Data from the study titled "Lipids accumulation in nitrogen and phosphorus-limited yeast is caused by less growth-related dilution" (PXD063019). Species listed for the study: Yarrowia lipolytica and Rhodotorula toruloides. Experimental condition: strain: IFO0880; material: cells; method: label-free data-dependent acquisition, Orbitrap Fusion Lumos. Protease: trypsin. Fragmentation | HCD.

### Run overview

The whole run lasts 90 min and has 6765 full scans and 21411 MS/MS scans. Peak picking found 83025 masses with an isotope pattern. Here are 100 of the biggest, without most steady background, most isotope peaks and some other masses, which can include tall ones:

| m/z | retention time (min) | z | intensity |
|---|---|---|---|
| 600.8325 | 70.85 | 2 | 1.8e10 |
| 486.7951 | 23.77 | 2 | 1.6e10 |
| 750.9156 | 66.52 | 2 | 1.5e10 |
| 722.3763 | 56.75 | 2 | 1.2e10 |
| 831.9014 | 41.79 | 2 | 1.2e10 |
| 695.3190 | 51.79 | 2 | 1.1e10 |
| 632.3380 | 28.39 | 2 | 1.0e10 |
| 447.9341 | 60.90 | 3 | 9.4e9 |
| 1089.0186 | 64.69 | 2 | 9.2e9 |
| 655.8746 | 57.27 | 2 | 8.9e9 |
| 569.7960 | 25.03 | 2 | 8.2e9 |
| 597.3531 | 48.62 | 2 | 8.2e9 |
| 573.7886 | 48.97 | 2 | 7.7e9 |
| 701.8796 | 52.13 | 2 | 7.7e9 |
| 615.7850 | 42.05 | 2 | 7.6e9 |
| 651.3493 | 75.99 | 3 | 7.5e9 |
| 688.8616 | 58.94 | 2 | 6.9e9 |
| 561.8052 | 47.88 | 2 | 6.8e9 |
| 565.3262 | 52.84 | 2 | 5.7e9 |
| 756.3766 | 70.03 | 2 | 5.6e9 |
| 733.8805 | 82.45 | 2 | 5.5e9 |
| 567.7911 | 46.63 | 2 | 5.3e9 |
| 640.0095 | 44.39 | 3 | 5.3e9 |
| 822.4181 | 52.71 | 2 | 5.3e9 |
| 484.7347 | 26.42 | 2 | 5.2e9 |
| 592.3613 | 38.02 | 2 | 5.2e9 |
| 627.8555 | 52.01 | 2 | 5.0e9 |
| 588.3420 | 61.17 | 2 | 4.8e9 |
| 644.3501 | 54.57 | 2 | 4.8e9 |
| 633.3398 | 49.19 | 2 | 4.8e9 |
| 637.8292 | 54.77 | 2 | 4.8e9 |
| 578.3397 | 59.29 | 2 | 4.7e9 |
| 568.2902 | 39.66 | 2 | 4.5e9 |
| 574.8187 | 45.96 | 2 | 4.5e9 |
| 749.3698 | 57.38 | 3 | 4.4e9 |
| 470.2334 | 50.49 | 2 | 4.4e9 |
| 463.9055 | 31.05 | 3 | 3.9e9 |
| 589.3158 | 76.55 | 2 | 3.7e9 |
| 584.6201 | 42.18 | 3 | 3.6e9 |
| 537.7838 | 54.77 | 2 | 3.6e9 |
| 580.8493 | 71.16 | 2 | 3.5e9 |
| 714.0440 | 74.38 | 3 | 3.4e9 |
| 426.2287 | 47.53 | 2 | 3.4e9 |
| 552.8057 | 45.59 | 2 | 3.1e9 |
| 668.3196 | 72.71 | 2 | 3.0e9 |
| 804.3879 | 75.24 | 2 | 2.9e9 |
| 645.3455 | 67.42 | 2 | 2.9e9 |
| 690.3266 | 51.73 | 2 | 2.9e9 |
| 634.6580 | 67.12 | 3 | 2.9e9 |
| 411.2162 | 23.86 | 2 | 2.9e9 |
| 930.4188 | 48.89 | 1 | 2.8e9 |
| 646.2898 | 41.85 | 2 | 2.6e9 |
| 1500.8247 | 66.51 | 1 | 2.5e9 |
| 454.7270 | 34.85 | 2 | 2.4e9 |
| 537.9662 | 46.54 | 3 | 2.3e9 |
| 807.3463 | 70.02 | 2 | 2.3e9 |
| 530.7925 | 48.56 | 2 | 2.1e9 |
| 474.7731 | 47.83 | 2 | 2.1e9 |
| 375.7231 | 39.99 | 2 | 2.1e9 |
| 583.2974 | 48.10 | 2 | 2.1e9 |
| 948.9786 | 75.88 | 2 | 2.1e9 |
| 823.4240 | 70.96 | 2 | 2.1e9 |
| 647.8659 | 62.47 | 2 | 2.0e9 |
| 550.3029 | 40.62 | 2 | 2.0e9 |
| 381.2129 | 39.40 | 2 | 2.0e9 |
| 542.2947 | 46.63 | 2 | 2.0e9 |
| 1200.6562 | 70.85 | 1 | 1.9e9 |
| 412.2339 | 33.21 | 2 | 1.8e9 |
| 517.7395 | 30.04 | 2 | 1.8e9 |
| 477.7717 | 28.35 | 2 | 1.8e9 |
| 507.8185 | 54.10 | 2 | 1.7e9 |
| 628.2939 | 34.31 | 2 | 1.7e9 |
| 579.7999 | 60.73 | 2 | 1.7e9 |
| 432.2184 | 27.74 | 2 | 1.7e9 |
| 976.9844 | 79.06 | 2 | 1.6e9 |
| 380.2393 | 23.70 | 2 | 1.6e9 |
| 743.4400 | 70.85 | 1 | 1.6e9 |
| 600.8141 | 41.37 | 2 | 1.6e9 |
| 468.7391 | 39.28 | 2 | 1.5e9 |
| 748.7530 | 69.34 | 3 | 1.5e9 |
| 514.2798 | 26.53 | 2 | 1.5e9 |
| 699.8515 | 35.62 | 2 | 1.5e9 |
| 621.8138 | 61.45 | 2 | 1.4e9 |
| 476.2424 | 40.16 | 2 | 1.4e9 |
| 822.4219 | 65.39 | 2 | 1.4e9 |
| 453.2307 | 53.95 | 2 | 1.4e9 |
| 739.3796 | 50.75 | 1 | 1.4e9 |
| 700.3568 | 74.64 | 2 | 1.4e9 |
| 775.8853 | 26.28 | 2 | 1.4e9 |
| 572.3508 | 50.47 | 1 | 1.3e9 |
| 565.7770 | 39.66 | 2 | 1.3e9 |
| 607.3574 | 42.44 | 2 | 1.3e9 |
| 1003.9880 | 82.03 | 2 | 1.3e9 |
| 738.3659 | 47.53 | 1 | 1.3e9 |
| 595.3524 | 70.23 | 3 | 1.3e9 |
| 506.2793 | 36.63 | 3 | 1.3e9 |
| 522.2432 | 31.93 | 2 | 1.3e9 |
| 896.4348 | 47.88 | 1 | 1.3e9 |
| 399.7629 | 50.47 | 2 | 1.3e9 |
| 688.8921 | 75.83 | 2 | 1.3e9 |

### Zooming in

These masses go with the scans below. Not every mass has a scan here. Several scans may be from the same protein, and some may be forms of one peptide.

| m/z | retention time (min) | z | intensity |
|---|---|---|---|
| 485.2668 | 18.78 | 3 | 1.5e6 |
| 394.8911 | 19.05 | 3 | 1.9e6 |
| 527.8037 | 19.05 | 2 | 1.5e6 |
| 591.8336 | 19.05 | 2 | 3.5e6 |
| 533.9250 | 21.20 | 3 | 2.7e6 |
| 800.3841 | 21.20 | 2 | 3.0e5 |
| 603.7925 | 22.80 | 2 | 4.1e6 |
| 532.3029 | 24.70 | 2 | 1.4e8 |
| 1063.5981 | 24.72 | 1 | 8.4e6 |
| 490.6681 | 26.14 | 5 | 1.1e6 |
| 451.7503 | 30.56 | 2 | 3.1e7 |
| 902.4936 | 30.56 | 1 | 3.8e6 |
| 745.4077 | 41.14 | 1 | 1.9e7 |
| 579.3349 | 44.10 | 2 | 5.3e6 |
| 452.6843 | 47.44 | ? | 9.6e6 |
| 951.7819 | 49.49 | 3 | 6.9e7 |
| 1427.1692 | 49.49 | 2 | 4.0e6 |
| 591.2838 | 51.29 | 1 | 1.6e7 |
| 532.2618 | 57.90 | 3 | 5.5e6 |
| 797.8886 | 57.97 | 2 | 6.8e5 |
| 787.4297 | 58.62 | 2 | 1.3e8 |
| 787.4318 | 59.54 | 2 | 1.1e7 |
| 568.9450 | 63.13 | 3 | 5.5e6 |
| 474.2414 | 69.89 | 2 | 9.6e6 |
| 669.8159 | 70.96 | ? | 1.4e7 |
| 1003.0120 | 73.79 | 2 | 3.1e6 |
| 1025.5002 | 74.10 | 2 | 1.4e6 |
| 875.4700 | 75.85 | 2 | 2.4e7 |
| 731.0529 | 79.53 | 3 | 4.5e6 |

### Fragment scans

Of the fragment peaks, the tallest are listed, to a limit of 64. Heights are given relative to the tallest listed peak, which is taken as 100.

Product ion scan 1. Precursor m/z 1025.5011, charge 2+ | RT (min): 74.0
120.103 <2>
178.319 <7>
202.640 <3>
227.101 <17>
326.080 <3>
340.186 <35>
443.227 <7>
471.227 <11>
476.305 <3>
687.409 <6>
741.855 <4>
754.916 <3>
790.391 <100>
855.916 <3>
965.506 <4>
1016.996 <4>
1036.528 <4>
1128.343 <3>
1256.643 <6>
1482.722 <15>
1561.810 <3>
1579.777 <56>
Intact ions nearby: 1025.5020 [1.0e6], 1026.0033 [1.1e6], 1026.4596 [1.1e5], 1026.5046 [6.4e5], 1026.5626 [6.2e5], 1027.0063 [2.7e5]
Suggested sequence: PELMPPEGYAYDNVSVLR
How sure: highly likely
Not ruled out: none
Source protein: tRNA (guanine-N(7)-)-methyltransferase (FGENESH: predicted gene_13.225, A0A0K3CLJ5)
Peaks accounted for:
227.101 b2
340.186 b3
471.227 b4
687.409 y6
741.855 y13^2+
790.391 y14^2+
855.916 y15^2+
965.506 y8
1016.996 precursor-NH3^2+
1036.528 y9
1256.643 y11
1482.722 y13
1579.777 y14

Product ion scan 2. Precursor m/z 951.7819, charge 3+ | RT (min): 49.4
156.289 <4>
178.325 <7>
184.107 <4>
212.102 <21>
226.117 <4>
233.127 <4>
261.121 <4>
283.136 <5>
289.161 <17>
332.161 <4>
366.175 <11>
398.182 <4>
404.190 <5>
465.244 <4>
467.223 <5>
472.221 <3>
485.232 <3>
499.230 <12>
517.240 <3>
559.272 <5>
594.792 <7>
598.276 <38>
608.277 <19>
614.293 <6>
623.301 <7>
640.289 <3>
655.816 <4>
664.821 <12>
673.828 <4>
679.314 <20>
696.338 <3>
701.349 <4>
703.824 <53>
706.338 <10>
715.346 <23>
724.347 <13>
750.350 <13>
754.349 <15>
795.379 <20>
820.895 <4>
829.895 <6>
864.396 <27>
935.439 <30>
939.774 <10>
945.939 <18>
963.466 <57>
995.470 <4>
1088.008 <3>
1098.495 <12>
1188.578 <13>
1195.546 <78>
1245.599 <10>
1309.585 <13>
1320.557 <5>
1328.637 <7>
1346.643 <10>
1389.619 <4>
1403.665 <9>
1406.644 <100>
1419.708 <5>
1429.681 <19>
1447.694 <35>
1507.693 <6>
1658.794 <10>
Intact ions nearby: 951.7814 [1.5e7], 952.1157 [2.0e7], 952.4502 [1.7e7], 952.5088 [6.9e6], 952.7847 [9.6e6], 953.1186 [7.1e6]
Suggested sequence: TPYHPGAAPAPGAGTTPNPYANAAGFDGGR
How sure: almost certain
Not ruled out: none
Source protein: Transcription elongation factor SPT5 (FGENESH: predicted gene_1.697, A0A0K3CCG1)
Peaks accounted for:
184.107 internal PN-CO
212.102 internal PN
226.117 internal PGA
233.127 internal PY-CO
261.121 internal PY
289.161 y3
332.161 internal PYA
398.182 internal PYH
404.190 y4
465.244 internal PGAAPA
472.221 internal PNPY
485.232 internal PGAGTT
499.230 b4
517.240 internal PYANA
559.272 b12^2+
594.792 b13^2+
598.276 y12^2+
608.277 y6
614.293 b14-H2O^2+
623.301 b14^2+
664.821 b15-H2O^2+
673.828 b15^2+
679.314 y7
703.824 y14^2+
706.338 b7-H2O
715.346 b16-H2O^2+
724.347 b7
750.350 y8
754.349 y15^2+
795.379 b8
820.895 b18-H2O^2+
829.895 b18^2+
864.396 y9
935.439 y10
945.939 y20^2+
963.466 b10
995.470 b21^2+
1088.008 b23^2+
1098.495 y11
1188.578 b13
1195.546 y12
1245.599 b14
1309.585 y13
1328.637 b15-H2O
1346.643 b15
1389.619 y14-NH3
1406.644 y14
1419.708 a16
1429.681 b16-H2O
1447.694 b16
1507.693 y15
1658.794 b18

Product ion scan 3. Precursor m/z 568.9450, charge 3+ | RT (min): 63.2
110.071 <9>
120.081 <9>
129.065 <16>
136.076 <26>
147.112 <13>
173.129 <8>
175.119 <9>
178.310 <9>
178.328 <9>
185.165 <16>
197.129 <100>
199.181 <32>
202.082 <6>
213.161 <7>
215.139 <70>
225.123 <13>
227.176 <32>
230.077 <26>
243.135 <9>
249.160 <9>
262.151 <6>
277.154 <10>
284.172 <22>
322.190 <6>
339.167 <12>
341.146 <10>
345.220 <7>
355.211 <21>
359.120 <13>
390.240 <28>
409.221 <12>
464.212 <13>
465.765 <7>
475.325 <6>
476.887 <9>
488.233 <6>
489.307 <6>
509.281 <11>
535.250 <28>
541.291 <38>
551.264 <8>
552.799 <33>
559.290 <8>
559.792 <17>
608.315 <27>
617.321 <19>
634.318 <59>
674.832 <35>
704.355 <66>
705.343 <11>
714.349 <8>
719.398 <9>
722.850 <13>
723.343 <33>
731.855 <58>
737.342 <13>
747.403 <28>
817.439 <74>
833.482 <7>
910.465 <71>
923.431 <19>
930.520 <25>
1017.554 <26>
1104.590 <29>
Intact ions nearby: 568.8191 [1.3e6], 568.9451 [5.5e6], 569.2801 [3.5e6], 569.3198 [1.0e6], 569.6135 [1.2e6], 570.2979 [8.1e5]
Suggested sequence: EINDESSILYWAHK
How sure: almost certain
Not ruled out: none
Source protein: deoxyhypusine synthase (FGENESH: predicted gene_12.117, A0A0K3CSD5)
Peaks accounted for:
110.071 imm. H
136.076 imm. Y
147.112 y1
199.181 internal IL-CO
202.082 internal ND-CO
215.139 a2
225.123 b2-H2O
227.176 internal IL
230.077 internal ND
243.135 b2
249.160 internal LY-CO
277.154 internal LY
284.172 y2
339.167 b3-H2O
355.211 y3
359.120 internal NDE
390.240 internal ILY
409.221 y6^2+
465.765 y7^2+
509.281 y8^2+
541.291 y4
552.799 y9^2+
608.315 y10-H2O^2+
617.321 y10^2+
674.832 y11^2+
704.355 y5
722.850 y12-H2O^2+
723.343 y12-NH3^2+
731.855 y12^2+
817.439 y6
930.520 y7
1017.554 y8
1104.590 y9

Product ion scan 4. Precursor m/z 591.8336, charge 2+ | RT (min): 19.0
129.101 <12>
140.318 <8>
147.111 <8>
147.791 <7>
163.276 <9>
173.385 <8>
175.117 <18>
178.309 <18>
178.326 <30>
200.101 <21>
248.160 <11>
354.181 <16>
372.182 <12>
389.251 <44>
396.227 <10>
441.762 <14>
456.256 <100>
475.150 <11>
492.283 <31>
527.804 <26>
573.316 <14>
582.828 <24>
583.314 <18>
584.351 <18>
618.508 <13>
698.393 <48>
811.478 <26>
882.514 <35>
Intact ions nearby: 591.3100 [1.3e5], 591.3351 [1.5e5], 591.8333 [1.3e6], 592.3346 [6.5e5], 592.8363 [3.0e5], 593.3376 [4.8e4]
Suggested sequence: GAATALNKPPSR
How sure: almost certain
Not ruled out: none
Source protein: Putative multifunctional beta-oxidation protein (AAT19DRAFT_11362, A0A2S9ZWJ2)
Peaks accounted for:
175.117 y1
200.101 b3
354.181 b5-H2O
372.182 b5
441.762 y8^2+
456.256 y4
492.283 y9^2+
527.804 y10^2+
582.828 precursor-H2O^2+
583.314 precursor-NH3^2+
584.351 y5
698.393 y6
811.478 y7
882.514 y8

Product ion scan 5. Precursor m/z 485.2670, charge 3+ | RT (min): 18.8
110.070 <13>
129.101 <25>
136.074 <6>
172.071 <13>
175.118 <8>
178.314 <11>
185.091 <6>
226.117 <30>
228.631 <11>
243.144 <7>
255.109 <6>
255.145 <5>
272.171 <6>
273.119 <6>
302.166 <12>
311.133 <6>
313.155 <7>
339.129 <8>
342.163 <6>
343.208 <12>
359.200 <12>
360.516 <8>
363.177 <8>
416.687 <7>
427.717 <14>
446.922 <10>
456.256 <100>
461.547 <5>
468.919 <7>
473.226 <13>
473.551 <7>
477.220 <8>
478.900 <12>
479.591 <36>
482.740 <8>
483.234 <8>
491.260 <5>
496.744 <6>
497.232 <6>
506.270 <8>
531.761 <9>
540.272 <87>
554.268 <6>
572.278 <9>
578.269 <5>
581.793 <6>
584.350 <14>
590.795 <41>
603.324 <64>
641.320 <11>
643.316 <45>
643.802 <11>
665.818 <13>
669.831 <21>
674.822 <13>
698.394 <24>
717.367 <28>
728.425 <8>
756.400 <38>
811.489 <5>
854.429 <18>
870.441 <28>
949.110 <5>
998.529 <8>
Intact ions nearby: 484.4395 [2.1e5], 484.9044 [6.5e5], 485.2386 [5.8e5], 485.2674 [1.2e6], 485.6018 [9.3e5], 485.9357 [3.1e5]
Against scan 4, the neutral mass is about 271.13 Da heavier. Shared peaks include that scan's y1, y4, y5 and y6. Moved by the same mass: that scan's b5 to 643.316 (b7 here).
Suggested sequence: DRGAATALNKPPSR
How sure: almost certain
Not ruled out: none
Source protein: Putative multifunctional beta-oxidation protein (AAT19DRAFT_11362, A0A2S9ZWJ2)
Peaks accounted for:
175.118 y1
228.631 y4^2+
255.109 b2-NH3
313.155 b7-H2O^2+
359.200 y3
446.922 y13^3+
456.256 y4
479.591 precursor-NH3^3+
491.260 b10-NH3^2+
554.268 b6-H2O
572.278 b6
584.350 y5
643.316 b7
698.394 y6
756.400 b8
870.441 b9
998.529 b10
Another precursor seems to contribute: NGTTPQHNPYAPR (3+, m/z 484.90): b2 172.071, y2 272.171, b3 273.119, y3 343.208, y4 506.270, y5 603.324, y6 717.367, y7 854.429

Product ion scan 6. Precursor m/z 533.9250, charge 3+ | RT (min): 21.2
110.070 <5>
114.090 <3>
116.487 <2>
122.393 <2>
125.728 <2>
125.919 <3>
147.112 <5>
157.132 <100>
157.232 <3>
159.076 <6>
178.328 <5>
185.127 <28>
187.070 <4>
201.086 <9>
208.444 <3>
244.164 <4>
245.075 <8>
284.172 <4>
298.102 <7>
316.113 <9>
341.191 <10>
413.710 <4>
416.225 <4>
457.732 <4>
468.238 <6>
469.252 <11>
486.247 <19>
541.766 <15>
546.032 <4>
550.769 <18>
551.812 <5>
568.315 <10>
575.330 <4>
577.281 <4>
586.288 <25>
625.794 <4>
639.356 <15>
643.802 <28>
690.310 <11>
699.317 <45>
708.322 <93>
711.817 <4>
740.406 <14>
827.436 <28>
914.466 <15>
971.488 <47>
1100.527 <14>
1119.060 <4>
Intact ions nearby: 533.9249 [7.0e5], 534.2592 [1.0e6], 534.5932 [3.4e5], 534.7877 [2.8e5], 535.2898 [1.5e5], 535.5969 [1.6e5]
Suggested sequence: AIEDAEGSSTAVQGHK
How sure: almost certain
Not ruled out: none
Source protein: Phosphatidyl-N-methylethanolamine N-methyltransferase (FGENESH: predicted gene_3.19, A0A0K3CAN2)
Peaks accounted for:
110.070 imm. H
147.112 y1
157.132 a2
159.076 internal DA-CO
185.127 b2
187.070 internal DA
201.086 internal AE
245.075 internal ED
284.172 y2
298.102 internal EDA-H2O
316.113 internal EDA
341.191 y3
457.732 y9^2+
469.252 y4
486.247 y10^2+
541.766 y11-H2O^2+
550.769 y11^2+
568.315 y5
577.281 y12-H2O^2+
586.288 y12^2+
639.356 y6
643.802 y13^2+
699.317 y14-H2O^2+
708.322 y14^2+
740.406 y7
827.436 y8
914.466 y9
971.488 y10
1100.527 y11

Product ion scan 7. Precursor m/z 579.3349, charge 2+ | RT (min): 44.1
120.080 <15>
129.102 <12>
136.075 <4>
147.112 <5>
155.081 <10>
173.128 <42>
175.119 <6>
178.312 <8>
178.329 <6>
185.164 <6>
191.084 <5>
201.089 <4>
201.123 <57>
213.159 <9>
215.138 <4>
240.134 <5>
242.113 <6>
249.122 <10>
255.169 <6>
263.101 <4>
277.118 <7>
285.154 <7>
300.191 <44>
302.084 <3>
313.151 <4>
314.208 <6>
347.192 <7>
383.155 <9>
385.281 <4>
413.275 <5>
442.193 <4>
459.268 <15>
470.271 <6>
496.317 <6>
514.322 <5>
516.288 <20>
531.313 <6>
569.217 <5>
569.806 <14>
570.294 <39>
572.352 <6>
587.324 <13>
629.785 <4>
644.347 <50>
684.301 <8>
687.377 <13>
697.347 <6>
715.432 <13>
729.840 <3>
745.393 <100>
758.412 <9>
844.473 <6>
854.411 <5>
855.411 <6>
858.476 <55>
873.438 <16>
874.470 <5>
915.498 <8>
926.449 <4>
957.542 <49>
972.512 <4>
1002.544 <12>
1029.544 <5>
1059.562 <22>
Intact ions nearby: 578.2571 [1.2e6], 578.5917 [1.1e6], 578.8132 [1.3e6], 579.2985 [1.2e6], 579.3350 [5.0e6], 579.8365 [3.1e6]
Suggested sequence: TVVITGAGGGLGR
How sure: almost certain
Not ruled out: none
Source protein: Putative multifunctional beta-oxidation protein (AAT19DRAFT_11362, A0A2S9ZWJ2)
Peaks accounted for:
173.128 a2
175.119 y1
185.164 internal VI-CO
201.123 b2
213.159 internal VI
215.138 internal IT
285.154 internal GGGL
300.191 b3
314.208 internal VIT
385.281 a4
413.275 b4
459.268 y5
470.271 y11-H2O^2+
496.317 b5-H2O
514.322 b5
516.288 y6
570.294 y7-NH3
587.324 y7
644.347 y8
745.393 y9
858.476 y10
957.542 y11

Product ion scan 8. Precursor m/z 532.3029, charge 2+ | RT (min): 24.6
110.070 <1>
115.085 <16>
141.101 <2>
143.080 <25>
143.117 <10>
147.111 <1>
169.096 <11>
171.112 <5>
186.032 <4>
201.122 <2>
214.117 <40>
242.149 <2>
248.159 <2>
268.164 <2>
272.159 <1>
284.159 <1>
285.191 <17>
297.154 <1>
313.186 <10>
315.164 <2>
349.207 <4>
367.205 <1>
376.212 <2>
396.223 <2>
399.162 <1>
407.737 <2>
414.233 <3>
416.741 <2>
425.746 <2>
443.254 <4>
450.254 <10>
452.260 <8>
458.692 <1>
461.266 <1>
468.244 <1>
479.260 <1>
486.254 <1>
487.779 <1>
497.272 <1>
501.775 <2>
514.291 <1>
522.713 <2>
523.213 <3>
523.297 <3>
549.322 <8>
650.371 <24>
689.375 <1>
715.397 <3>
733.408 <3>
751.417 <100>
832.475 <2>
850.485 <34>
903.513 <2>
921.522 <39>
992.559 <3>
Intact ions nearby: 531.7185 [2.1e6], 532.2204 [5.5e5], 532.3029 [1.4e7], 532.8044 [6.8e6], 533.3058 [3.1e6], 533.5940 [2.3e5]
Suggested sequence: AAAVTTVTTTK
How sure: almost certain
Not ruled out: none
Source protein: Putative multifunctional beta-oxidation protein (AAT19DRAFT_11362, A0A2S9ZWJ2)
Peaks accounted for:
115.085 a2
143.080 b2
143.117 internal AV-CO
147.111 y1
171.112 internal AV
201.122 internal VT
214.117 b3
242.149 internal AAV
248.159 y2
272.159 internal AVT
285.191 a4
313.186 b4
349.207 y3
367.205 y7-H2O^2+
376.212 y7^2+
396.223 b5-H2O
414.233 b5
416.741 y8-H2O^2+
425.746 y8^2+
450.254 y4
452.260 y9-H2O^2+
461.266 y9^2+
487.779 y10-H2O^2+
497.272 b6-H2O
523.297 precursor-H2O^2+
549.322 y5
650.371 y6
715.397 b8
733.408 y7-H2O
751.417 y7
832.475 y8-H2O
850.485 y8
903.513 y9-H2O
921.522 y9
992.559 y10

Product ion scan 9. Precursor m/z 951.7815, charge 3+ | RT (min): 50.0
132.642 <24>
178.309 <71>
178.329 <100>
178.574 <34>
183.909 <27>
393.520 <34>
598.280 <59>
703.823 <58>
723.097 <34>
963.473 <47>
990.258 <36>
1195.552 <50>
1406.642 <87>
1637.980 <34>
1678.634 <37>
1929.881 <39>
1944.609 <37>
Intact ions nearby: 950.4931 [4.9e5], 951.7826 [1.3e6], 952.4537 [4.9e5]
The same precursor as scan 2. Shared peaks include scan 2's b10, y12, y12^2+, y14 and y14^2+.
Suggested sequence: TPYHPGAAPAPGAGTTPNPYANAAGFDGGR
How sure: about even
Not ruled out: none
Source protein: Transcription elongation factor SPT5 (FGENESH: predicted gene_1.697, A0A0K3CCG1), if the peptide is right
Peaks accounted for:
598.280 y12^2+
703.823 y14^2+
963.473 b10
1195.552 y12
1406.642 y14

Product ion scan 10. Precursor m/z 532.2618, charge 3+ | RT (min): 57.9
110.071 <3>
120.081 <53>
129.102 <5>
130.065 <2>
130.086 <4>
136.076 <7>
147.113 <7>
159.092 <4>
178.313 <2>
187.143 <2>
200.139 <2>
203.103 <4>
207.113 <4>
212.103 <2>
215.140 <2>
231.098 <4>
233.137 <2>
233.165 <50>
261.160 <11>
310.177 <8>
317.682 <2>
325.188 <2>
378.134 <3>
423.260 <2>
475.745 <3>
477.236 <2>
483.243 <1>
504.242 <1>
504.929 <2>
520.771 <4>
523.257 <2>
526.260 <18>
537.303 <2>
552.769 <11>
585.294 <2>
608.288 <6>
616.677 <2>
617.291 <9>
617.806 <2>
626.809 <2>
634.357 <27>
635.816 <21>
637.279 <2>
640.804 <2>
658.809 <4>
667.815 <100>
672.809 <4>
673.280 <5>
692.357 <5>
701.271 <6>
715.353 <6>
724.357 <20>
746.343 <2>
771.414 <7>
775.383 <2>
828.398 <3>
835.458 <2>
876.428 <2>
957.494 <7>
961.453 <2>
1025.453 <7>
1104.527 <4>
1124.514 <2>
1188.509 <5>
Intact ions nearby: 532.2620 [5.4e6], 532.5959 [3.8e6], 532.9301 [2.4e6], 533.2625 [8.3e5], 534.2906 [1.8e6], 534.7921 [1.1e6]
Suggested sequence: FLTEM(ox)WHPNIYK
How sure: almost certain
Not ruled out: none
Source protein: E2 ubiquitin-conjugating enzyme (FGENESH: predicted gene_13.37, A0A0K3CT15)
Peaks accounted for:
110.071 imm. H
120.081 imm. F
129.102 y1-H2O
130.086 y1-NH3
136.076 imm. Y
147.113 y1
159.092 imm. W
187.143 internal LT-CO
203.103 internal TE-CO
212.103 internal PN
215.140 internal LT
231.098 internal TE
233.165 a2
261.160 b2
310.177 y2
317.682 y5^2+
325.188 internal PNI
378.134 internal TEM(ox)
423.260 y3
483.243 y11^3+
520.771 y8-CH4SO^2+
526.260 precursor-H2O^3+
537.303 y4
552.769 y8^2+
585.294 y9-CH4SO^2+
608.288 y9-H2O^2+
617.291 y9^2+
634.357 y5
635.816 y10-CH4SO^2+
658.809 y10-H2O^2+
667.815 y10^2+
692.357 y11-CH4SO^2+
715.353 y11-H2O^2+
724.357 y11^2+
771.414 y6
957.494 y7
1104.527 y8

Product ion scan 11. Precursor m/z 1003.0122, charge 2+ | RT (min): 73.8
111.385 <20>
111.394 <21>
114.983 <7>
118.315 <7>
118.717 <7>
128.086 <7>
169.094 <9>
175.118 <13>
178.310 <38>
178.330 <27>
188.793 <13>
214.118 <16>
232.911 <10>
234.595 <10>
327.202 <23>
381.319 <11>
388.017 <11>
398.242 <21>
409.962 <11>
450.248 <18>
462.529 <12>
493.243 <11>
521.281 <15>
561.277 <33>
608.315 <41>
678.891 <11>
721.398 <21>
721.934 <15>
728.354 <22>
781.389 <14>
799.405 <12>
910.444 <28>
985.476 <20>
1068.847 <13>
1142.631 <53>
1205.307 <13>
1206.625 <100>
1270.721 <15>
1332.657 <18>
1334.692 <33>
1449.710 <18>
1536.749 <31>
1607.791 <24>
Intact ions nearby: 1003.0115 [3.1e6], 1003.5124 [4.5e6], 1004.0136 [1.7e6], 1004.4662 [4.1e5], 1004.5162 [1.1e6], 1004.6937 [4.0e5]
Suggested sequence: AAALAASDGAPM(ox)QIISAFQR
How sure: almost certain
Not ruled out: none
Source protein: Transcription elongation factor SPT5 (FGENESH: predicted gene_1.697, A0A0K3CCG1)
Peaks accounted for:
175.118 y1
214.118 b3
327.202 b4
398.242 b5
450.248 y3
521.281 y4
608.315 y5
721.398 y6
728.354 b9
781.389 b10-H2O
799.405 b10
1142.631 y10-CH4SO
1206.625 y10
1334.692 y12
1449.710 y13
1536.749 y14
1607.791 y15

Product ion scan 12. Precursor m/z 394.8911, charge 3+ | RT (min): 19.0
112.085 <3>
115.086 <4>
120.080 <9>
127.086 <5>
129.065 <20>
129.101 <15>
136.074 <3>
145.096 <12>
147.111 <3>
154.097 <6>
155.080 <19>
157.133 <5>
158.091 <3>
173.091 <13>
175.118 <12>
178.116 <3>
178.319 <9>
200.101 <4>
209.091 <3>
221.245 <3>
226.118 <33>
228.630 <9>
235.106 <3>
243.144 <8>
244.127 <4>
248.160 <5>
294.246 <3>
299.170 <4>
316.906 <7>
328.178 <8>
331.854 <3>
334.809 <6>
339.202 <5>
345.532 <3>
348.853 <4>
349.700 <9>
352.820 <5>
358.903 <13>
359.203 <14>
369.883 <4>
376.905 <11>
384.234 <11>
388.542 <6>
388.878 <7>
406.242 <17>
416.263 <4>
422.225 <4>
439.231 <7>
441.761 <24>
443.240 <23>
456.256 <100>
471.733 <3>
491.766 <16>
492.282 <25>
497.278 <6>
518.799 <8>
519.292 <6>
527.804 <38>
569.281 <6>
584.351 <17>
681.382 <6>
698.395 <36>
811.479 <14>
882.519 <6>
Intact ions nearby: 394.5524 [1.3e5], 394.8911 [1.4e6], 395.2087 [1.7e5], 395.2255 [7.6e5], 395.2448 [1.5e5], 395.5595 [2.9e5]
Same neutral mass as scan 4, at another charge and at about the same time. The peaks in common include scan 4's y4, y5, y6, y7, y8, y8^2+, y9^2+ and y10^2+.
Suggested sequence: GAATALNKPPSR
How sure: almost certain
Not ruled out: none
Source protein: Putative multifunctional beta-oxidation protein (AAT19DRAFT_11362, A0A2S9ZWJ2)
Peaks accounted for:
112.085 imm. R-NH3
129.065 b2
145.096 internal AT-CO
155.080 internal AT-H2O
158.091 y1-NH3
173.091 internal AT
175.118 y1
200.101 b3
226.118 internal AAT-H2O
228.630 y4^2+
243.144 internal NK
244.127 internal AAT
299.170 internal ALN
349.700 y6^2+
359.203 y3
406.242 y7^2+
439.231 y4-NH3
441.761 y8^2+
456.256 y4
492.282 y9^2+
518.799 y10-H2O^2+
519.292 y10-NH3^2+
527.804 y10^2+
584.351 y5
698.395 y6
811.479 y7
882.519 y8

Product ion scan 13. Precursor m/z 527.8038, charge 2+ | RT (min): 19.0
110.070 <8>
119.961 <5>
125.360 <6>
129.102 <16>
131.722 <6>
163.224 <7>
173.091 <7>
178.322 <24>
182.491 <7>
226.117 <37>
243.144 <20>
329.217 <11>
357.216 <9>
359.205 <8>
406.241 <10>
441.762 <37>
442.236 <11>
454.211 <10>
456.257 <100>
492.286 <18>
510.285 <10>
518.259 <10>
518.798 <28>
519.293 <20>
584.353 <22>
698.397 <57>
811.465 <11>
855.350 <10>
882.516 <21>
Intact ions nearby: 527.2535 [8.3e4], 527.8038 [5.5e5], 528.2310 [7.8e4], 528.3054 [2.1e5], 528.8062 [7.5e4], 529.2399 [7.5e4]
Relative to scan 12, this peptide measures about 128.06 Da lighter. The two peak together, so the shorter may have broken off the longer in the ion source. Recurring here: scan 12's y3, y4, y5, y6, y7^2+, y8, y8^2+ and y9^2+.
Suggested sequence: ATALNKPPSR
How sure: almost certain
Not ruled out: none
Source protein: Putative multifunctional beta-oxidation protein (AAT19DRAFT_11362, A0A2S9ZWJ2)
Peaks accounted for:
173.091 b2
226.117 b3-H2O
243.144 internal NK
329.217 a4
357.216 b4
359.205 y3
406.241 y7^2+
441.762 y8^2+
456.257 y4
492.286 y9^2+
518.798 precursor-H2O^2+
519.293 precursor-NH3^2+
584.353 y5
698.397 y6
882.516 y8

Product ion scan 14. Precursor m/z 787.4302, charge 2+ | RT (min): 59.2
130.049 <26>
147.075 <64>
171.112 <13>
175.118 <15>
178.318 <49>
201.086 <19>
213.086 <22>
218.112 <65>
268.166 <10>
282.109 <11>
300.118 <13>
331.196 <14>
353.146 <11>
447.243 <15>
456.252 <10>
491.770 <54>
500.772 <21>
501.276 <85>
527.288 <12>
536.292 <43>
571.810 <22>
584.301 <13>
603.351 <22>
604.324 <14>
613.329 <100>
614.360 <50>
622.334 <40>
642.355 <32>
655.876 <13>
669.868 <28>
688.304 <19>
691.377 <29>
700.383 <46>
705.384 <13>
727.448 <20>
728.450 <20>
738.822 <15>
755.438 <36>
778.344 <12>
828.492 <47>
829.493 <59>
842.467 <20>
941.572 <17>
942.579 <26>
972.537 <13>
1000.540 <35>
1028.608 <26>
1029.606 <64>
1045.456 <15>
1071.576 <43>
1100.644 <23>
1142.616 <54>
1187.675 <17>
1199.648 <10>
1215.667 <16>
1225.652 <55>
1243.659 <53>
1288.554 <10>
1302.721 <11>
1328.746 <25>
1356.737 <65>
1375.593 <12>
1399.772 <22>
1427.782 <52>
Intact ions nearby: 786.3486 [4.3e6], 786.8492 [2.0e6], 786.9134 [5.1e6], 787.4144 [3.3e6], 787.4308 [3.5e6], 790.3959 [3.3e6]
Suggested sequence: ERGTVVLSSAAATLAQ
How sure: highly likely
Not ruled out: none
Source protein: Putative multifunctional beta-oxidation protein (AAT19DRAFT_11362, A0A2S9ZWJ2)
Peaks accounted for:
130.049 y1-NH3
147.075 y1
201.086 y2-NH3
218.112 y2
331.196 y3
456.252 b9-H2O^2+
491.770 b10-H2O^2+
500.772 b10^2+
527.288 b11-H2O^2+
536.292 b11^2+
571.810 b12^2+
613.329 b13-H2O^2+
614.360 a6
622.334 b13^2+
642.355 b6
669.868 b14-H2O^2+
705.384 b15-H2O^2+
727.448 a7
755.438 b7
842.467 b8
972.537 a10
1000.540 b10
1071.576 b11
1142.616 b12
1215.667 a13
1225.652 b13-H2O
1243.659 b13
1328.746 a14
1356.737 b14
1427.782 b15

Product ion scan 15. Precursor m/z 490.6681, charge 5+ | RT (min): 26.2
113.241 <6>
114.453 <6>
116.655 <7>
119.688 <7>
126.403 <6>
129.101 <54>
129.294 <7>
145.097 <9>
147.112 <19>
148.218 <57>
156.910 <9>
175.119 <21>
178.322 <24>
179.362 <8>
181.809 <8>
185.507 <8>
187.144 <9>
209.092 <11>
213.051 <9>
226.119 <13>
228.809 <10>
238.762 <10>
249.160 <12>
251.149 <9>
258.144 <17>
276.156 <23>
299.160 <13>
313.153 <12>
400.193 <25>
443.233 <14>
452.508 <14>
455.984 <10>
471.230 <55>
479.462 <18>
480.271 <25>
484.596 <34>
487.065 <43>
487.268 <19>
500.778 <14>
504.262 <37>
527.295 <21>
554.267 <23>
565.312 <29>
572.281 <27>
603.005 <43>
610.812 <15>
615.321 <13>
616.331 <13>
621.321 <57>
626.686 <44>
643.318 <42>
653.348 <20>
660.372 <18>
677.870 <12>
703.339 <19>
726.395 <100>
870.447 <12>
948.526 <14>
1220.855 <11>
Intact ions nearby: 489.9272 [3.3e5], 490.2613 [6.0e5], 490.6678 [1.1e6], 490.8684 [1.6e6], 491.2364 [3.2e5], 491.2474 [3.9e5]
Against scan 5, the neutral mass is about 995.52 Da heavier. Recurring here: scan 5's b6, b7 and b9. Moved by the same mass, divided by the ion's charge: that scan's y4^2+ to 726.395 (y13^2+ here).
Suggested sequence: DRGAATALNKPPSRKPDAVVEEK
How sure: almost certain
Not ruled out: none
Source protein: Putative multifunctional beta-oxidation protein (AAT19DRAFT_11362, A0A2S9ZWJ2)
Peaks accounted for:
129.101 y1-H2O
147.112 y1
258.144 y2-H2O
276.156 y2
313.153 b7-H2O^2+
400.193 b4
443.233 a5
471.230 b5
484.596 y13^3+
487.065 precursor-H2O^5+
487.268 precursor-NH3^5+
504.262 y4
527.295 y14^3+
554.267 b6-H2O
565.312 y15^3+
572.281 b6
603.005 y16^3+
615.321 a7
616.331 b18^3+
626.686 y17^3+
643.318 b7
660.372 y18^3+
677.870 y12^2+
726.395 y13^2+
870.447 b9

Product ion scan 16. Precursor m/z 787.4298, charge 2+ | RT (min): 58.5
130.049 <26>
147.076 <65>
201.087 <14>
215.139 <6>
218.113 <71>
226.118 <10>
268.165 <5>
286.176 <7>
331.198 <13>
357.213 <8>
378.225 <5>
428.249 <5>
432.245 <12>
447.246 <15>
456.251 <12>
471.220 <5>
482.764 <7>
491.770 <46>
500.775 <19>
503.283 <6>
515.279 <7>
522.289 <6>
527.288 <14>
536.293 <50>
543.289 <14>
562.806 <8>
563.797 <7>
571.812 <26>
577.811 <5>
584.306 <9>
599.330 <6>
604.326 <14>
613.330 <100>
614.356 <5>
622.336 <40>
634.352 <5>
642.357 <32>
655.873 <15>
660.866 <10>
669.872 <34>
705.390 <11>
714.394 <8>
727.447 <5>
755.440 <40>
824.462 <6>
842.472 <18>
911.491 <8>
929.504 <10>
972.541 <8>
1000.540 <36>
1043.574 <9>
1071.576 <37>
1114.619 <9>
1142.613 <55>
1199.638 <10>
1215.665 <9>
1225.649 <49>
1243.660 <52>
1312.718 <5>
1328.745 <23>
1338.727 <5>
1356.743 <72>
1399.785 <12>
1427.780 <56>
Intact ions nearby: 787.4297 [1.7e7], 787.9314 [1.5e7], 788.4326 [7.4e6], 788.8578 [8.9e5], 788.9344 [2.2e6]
The same precursor as scan 14. Recurring here: scan 14's b12^2+, b13, b13^2+, b14, b15, y1, y2 and y3.
Suggested sequence: ERGTVVLSSAAATLAQ
How sure: highly likely
Not ruled out: REGTVVLSSAAATLAQ, less likely
Source protein: Putative multifunctional beta-oxidation protein (AAT19DRAFT_11362, A0A2S9ZWJ2)
Peaks accounted for, taking the likeliest candidate:
130.049 y1-NH3
147.076 y1
201.087 y2-NH3
215.139 internal TL
218.113 y2
268.165 internal ATL-H2O
286.176 internal ATL
331.198 y3
357.213 internal GTVV
432.245 y4
456.251 b9-H2O^2+
491.770 b10-H2O^2+
500.775 b10^2+
503.283 y5
527.288 b11-H2O^2+
536.293 b11^2+
543.289 b5
562.806 b12-H2O^2+
571.812 b12^2+
613.330 b13-H2O^2+
622.336 b13^2+
642.357 b6
669.872 b14-H2O^2+
705.390 b15-H2O^2+
714.394 b15^2+
727.447 a7
755.440 b7
824.462 b8-H2O
842.472 b8
911.491 b9-H2O
929.504 b9
972.541 a10
1000.540 b10
1071.576 b11
1114.619 a12
1142.613 b12
1215.665 a13
1225.649 b13-H2O
1243.660 b13
1328.745 a14
1338.727 b14-H2O
1356.743 b14
1399.785 a15
1427.780 b15

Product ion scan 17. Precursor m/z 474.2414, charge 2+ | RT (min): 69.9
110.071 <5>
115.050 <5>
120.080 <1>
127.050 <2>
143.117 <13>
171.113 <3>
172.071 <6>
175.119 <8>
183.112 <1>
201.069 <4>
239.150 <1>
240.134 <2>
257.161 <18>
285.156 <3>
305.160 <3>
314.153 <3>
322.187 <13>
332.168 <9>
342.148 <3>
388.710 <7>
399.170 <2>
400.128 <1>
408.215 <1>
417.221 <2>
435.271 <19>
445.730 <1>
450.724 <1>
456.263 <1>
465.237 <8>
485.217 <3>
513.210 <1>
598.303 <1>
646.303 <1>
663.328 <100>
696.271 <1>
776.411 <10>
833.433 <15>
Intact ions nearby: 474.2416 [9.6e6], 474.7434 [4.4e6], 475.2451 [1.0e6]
Suggested sequence: GGGLC(nem)IFR
How sure: almost certain
Not ruled out: none
Source protein: Transcription elongation factor SPT5 (FGENESH: predicted gene_1.697, A0A0K3CCG1)
Peaks accounted for:
115.050 b2
120.080 imm. F
143.117 internal GL-CO
171.113 internal GL
172.071 b3
175.119 y1
257.161 a4
285.156 b4
305.160 y2-NH3
314.153 internal LC(nem)-CO
322.187 y2
332.168 y4^2+
342.148 internal LC(nem)
388.710 y5^2+
399.170 internal GLC(nem)
417.221 y6^2+
435.271 y3
445.730 y7^2+
465.237 precursor-H2O^2+
485.217 a5
513.210 b5
646.303 y4-NH3
663.328 y4
776.411 y5
833.433 y6

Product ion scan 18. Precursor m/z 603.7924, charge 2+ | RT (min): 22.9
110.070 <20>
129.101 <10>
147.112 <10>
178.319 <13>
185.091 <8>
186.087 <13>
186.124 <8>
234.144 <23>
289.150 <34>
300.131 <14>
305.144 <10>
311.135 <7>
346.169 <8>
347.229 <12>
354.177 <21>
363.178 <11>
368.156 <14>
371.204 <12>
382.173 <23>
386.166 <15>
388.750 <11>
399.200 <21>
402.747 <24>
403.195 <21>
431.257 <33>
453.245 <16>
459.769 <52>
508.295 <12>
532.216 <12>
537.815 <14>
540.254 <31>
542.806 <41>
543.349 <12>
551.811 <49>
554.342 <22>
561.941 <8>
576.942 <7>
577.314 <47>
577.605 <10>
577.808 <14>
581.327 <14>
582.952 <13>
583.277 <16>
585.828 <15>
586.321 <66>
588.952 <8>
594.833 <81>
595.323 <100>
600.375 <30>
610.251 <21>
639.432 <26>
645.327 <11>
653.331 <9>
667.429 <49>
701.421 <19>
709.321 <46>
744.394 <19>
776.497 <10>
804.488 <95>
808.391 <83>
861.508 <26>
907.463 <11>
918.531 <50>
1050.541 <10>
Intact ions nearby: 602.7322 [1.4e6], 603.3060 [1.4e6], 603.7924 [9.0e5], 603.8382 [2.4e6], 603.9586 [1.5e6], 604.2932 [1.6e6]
Suggested sequence: GGANVVVNDM(ox)SK
How sure: almost certain
Not ruled out: none
Source protein: Putative multifunctional beta-oxidation protein (AAT19DRAFT_11362, A0A2S9ZWJ2)
Peaks accounted for:
129.101 y1-H2O
147.112 y1
186.087 b3
234.144 y2
300.131 b4
371.204 a5
382.173 b5-NH3
399.200 b5
610.251 y5
709.321 y6
744.394 y7-CH4SO
808.391 y7
907.463 y8

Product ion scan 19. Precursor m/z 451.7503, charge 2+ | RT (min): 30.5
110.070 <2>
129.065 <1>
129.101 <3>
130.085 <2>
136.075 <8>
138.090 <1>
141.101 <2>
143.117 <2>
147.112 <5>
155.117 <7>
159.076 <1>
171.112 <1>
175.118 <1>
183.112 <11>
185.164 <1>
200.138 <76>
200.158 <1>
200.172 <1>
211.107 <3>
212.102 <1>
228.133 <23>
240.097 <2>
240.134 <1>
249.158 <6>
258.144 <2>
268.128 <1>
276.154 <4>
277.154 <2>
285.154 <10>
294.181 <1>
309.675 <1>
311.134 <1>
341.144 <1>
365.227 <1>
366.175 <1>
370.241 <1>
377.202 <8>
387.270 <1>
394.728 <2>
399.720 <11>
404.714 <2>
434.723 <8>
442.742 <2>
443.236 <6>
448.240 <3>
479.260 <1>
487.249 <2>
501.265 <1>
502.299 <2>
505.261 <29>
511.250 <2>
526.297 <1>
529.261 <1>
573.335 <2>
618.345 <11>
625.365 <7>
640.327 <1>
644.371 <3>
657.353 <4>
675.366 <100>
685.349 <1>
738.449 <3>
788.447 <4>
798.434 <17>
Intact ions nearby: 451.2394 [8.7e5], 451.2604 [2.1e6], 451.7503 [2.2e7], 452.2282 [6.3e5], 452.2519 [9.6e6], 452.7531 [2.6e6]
Suggested sequence: NLGIGATEK
How sure: almost certain
Not ruled out: none
Source protein: Putative multifunctional beta-oxidation protein (AAT19DRAFT_11362, A0A2S9ZWJ2)
Peaks accounted for:
129.065 internal GA
129.101 y1-H2O
130.085 y1-NH3
143.117 internal LG-CO
147.112 y1
171.112 internal LG
200.138 a2
211.107 b2-NH3
228.133 b2
258.144 y2-H2O
268.128 b3-NH3
276.154 y2
285.154 b3
309.675 y6^2+
377.202 y3
394.728 y8^2+
442.742 precursor-H2O^2+
443.236 precursor-NH3^2+
448.240 y4
487.249 y5-H2O
505.261 y5
526.297 b6
618.345 y6
657.353 y7-H2O
675.366 y7
788.447 y8

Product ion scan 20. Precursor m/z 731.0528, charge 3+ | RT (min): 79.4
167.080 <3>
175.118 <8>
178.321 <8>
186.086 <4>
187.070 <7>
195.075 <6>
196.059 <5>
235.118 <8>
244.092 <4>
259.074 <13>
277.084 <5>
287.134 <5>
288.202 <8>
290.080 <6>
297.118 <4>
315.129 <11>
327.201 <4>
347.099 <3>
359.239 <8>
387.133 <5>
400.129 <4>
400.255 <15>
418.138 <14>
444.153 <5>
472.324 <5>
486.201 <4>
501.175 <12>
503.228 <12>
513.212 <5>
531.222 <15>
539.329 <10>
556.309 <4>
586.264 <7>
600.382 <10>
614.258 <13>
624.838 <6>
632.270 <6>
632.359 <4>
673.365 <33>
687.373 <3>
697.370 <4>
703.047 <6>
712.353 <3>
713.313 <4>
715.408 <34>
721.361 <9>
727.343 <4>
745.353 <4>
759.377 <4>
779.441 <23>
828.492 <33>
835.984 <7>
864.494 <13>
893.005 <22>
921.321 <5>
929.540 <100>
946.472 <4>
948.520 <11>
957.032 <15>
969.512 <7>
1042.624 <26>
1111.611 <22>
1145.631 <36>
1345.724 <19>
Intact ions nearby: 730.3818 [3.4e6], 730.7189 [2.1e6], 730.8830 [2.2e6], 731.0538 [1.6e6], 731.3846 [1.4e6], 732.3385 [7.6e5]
Suggested sequence: EM(ox)QGGIVIPHPSEWVIPGVK selected as M+2
How sure: highly likely
Not ruled out: EM(ox)QGGIIVPHPSEWVIPGVK selected as M+2, less likely
Source protein: Transcription elongation factor SPT5 (FGENESH: predicted gene_1.697, A0A0K3CCG1)
Peaks accounted for, taking the likeliest candidate:
259.074 b2-H2O
277.084 b2
327.201 internal GGIV
387.133 b3-H2O
400.255 y4
444.153 b4-H2O
501.175 b5-H2O
556.309 y10^2+
614.258 b6-H2O
624.838 y11^2+
632.270 b6
673.365 y12^2+
687.373 y19^3+
779.441 y14^2+
835.984 y15^2+
864.494 y16^2+
893.005 y17^2+
948.520 y18-NH3^2+
957.032 y18^2+
1111.611 y10
1345.724 y12

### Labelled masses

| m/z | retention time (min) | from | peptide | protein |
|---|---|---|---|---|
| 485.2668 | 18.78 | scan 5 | DRGAATALNKPPSR | Putative multifunctional beta-oxidation protein (A0A2S9ZWJ2) |
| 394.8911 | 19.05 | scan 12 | GAATALNKPPSR | Putative multifunctional beta-oxidation protein (A0A2S9ZWJ2) |
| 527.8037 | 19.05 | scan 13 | ATALNKPPSR | Putative multifunctional beta-oxidation protein (A0A2S9ZWJ2) |
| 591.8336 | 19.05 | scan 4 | GAATALNKPPSR | Putative multifunctional beta-oxidation protein (A0A2S9ZWJ2) |
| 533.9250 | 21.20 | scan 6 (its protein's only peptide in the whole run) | AIEDAEGSSTAVQGHK | Phosphatidyl-N-methylethanolamine N-methyltransferase (A0A0K3CAN2) (rests on one peptide) |
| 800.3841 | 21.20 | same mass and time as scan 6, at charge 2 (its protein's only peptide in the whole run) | AIEDAEGSSTAVQGHK | Phosphatidyl-N-methylethanolamine N-methyltransferase (A0A0K3CAN2) (rests on one peptide) |
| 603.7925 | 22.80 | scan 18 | GGANVVVNDM(ox)SK | Putative multifunctional beta-oxidation protein (A0A2S9ZWJ2) |
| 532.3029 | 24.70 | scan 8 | AAAVTTVTTTK | Putative multifunctional beta-oxidation protein (A0A2S9ZWJ2) |
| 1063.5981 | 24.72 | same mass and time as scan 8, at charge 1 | AAAVTTVTTTK | Putative multifunctional beta-oxidation protein (A0A2S9ZWJ2) |
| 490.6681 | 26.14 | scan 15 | DRGAATALNKPPSRKPDAVVEEK | Putative multifunctional beta-oxidation protein (A0A2S9ZWJ2) |
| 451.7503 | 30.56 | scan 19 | NLGIGATEK | Putative multifunctional beta-oxidation protein (A0A2S9ZWJ2) |
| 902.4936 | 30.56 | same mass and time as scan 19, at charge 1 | NLGIGATEK | Putative multifunctional beta-oxidation protein (A0A2S9ZWJ2) |
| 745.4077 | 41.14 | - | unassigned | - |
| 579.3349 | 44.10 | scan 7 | TVVITGAGGGLGR | Putative multifunctional beta-oxidation protein (A0A2S9ZWJ2) |
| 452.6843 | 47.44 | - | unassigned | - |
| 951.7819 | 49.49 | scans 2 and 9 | TPYHPGAAPAPGAGTTPNPYANAAGFDGGR | Transcription elongation factor SPT5 (A0A0K3CCG1) |
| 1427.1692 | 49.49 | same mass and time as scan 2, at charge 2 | TPYHPGAAPAPGAGTTPNPYANAAGFDGGR | Transcription elongation factor SPT5 (A0A0K3CCG1) |
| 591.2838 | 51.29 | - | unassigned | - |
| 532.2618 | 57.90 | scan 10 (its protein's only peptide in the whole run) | FLTEM(ox)WHPNIYK | E2 ubiquitin-conjugating enzyme (A0A0K3CT15) (rests on one peptide) |
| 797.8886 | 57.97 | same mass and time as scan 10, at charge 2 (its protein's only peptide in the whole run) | FLTEM(ox)WHPNIYK | E2 ubiquitin-conjugating enzyme (A0A0K3CT15) (rests on one peptide) |
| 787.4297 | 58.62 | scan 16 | ERGTVVLSSAAATLAQ | Putative multifunctional beta-oxidation protein (A0A2S9ZWJ2) |
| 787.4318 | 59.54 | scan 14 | ERGTVVLSSAAATLAQ | Putative multifunctional beta-oxidation protein (A0A2S9ZWJ2) |
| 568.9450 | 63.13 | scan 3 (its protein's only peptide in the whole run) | EINDESSILYWAHK | deoxyhypusine synthase (A0A0K3CSD5) (rests on one peptide) |
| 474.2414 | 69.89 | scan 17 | GGGLC(nem)IFR | Transcription elongation factor SPT5 (A0A0K3CCG1) |
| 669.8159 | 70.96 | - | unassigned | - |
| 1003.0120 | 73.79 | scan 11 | AAALAASDGAPM(ox)QIISAFQR | Transcription elongation factor SPT5 (A0A0K3CCG1) |
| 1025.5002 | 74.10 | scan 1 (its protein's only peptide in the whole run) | PELMPPEGYAYDNVSVLR | tRNA (guanine-N(7)-)-methyltransferase (A0A0K3CLJ5) (rests on one peptide) |
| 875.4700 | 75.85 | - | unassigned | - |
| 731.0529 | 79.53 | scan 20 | EM(ox)QGGIVIPHPSEWVIPGVK selected as M+2 | Transcription elongation factor SPT5 (A0A0K3CCG1) |

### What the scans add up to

- Scans 2, 11, 17 and 20: 4 peptides of Transcription elongation factor SPT5 (FGENESH: predicted gene_1.697, A0A0K3CCG1). These scans cover residues 262-281, 428-435, 995-1024 and 1193-1212 of its 1315 residues. Scan 9 may belong here too.
- Scans 4, 5, 7, 8, 12, 13, 14, 15, 16, 18 and 19: 9 peptides of Putative multifunctional beta-oxidation protein (AAT19DRAFT_11362, A0A2S9ZWJ2). These scans cover residues 11-23, 330-341, 636-644, 721-731, 762-784 and 875-890 of its 890 residues.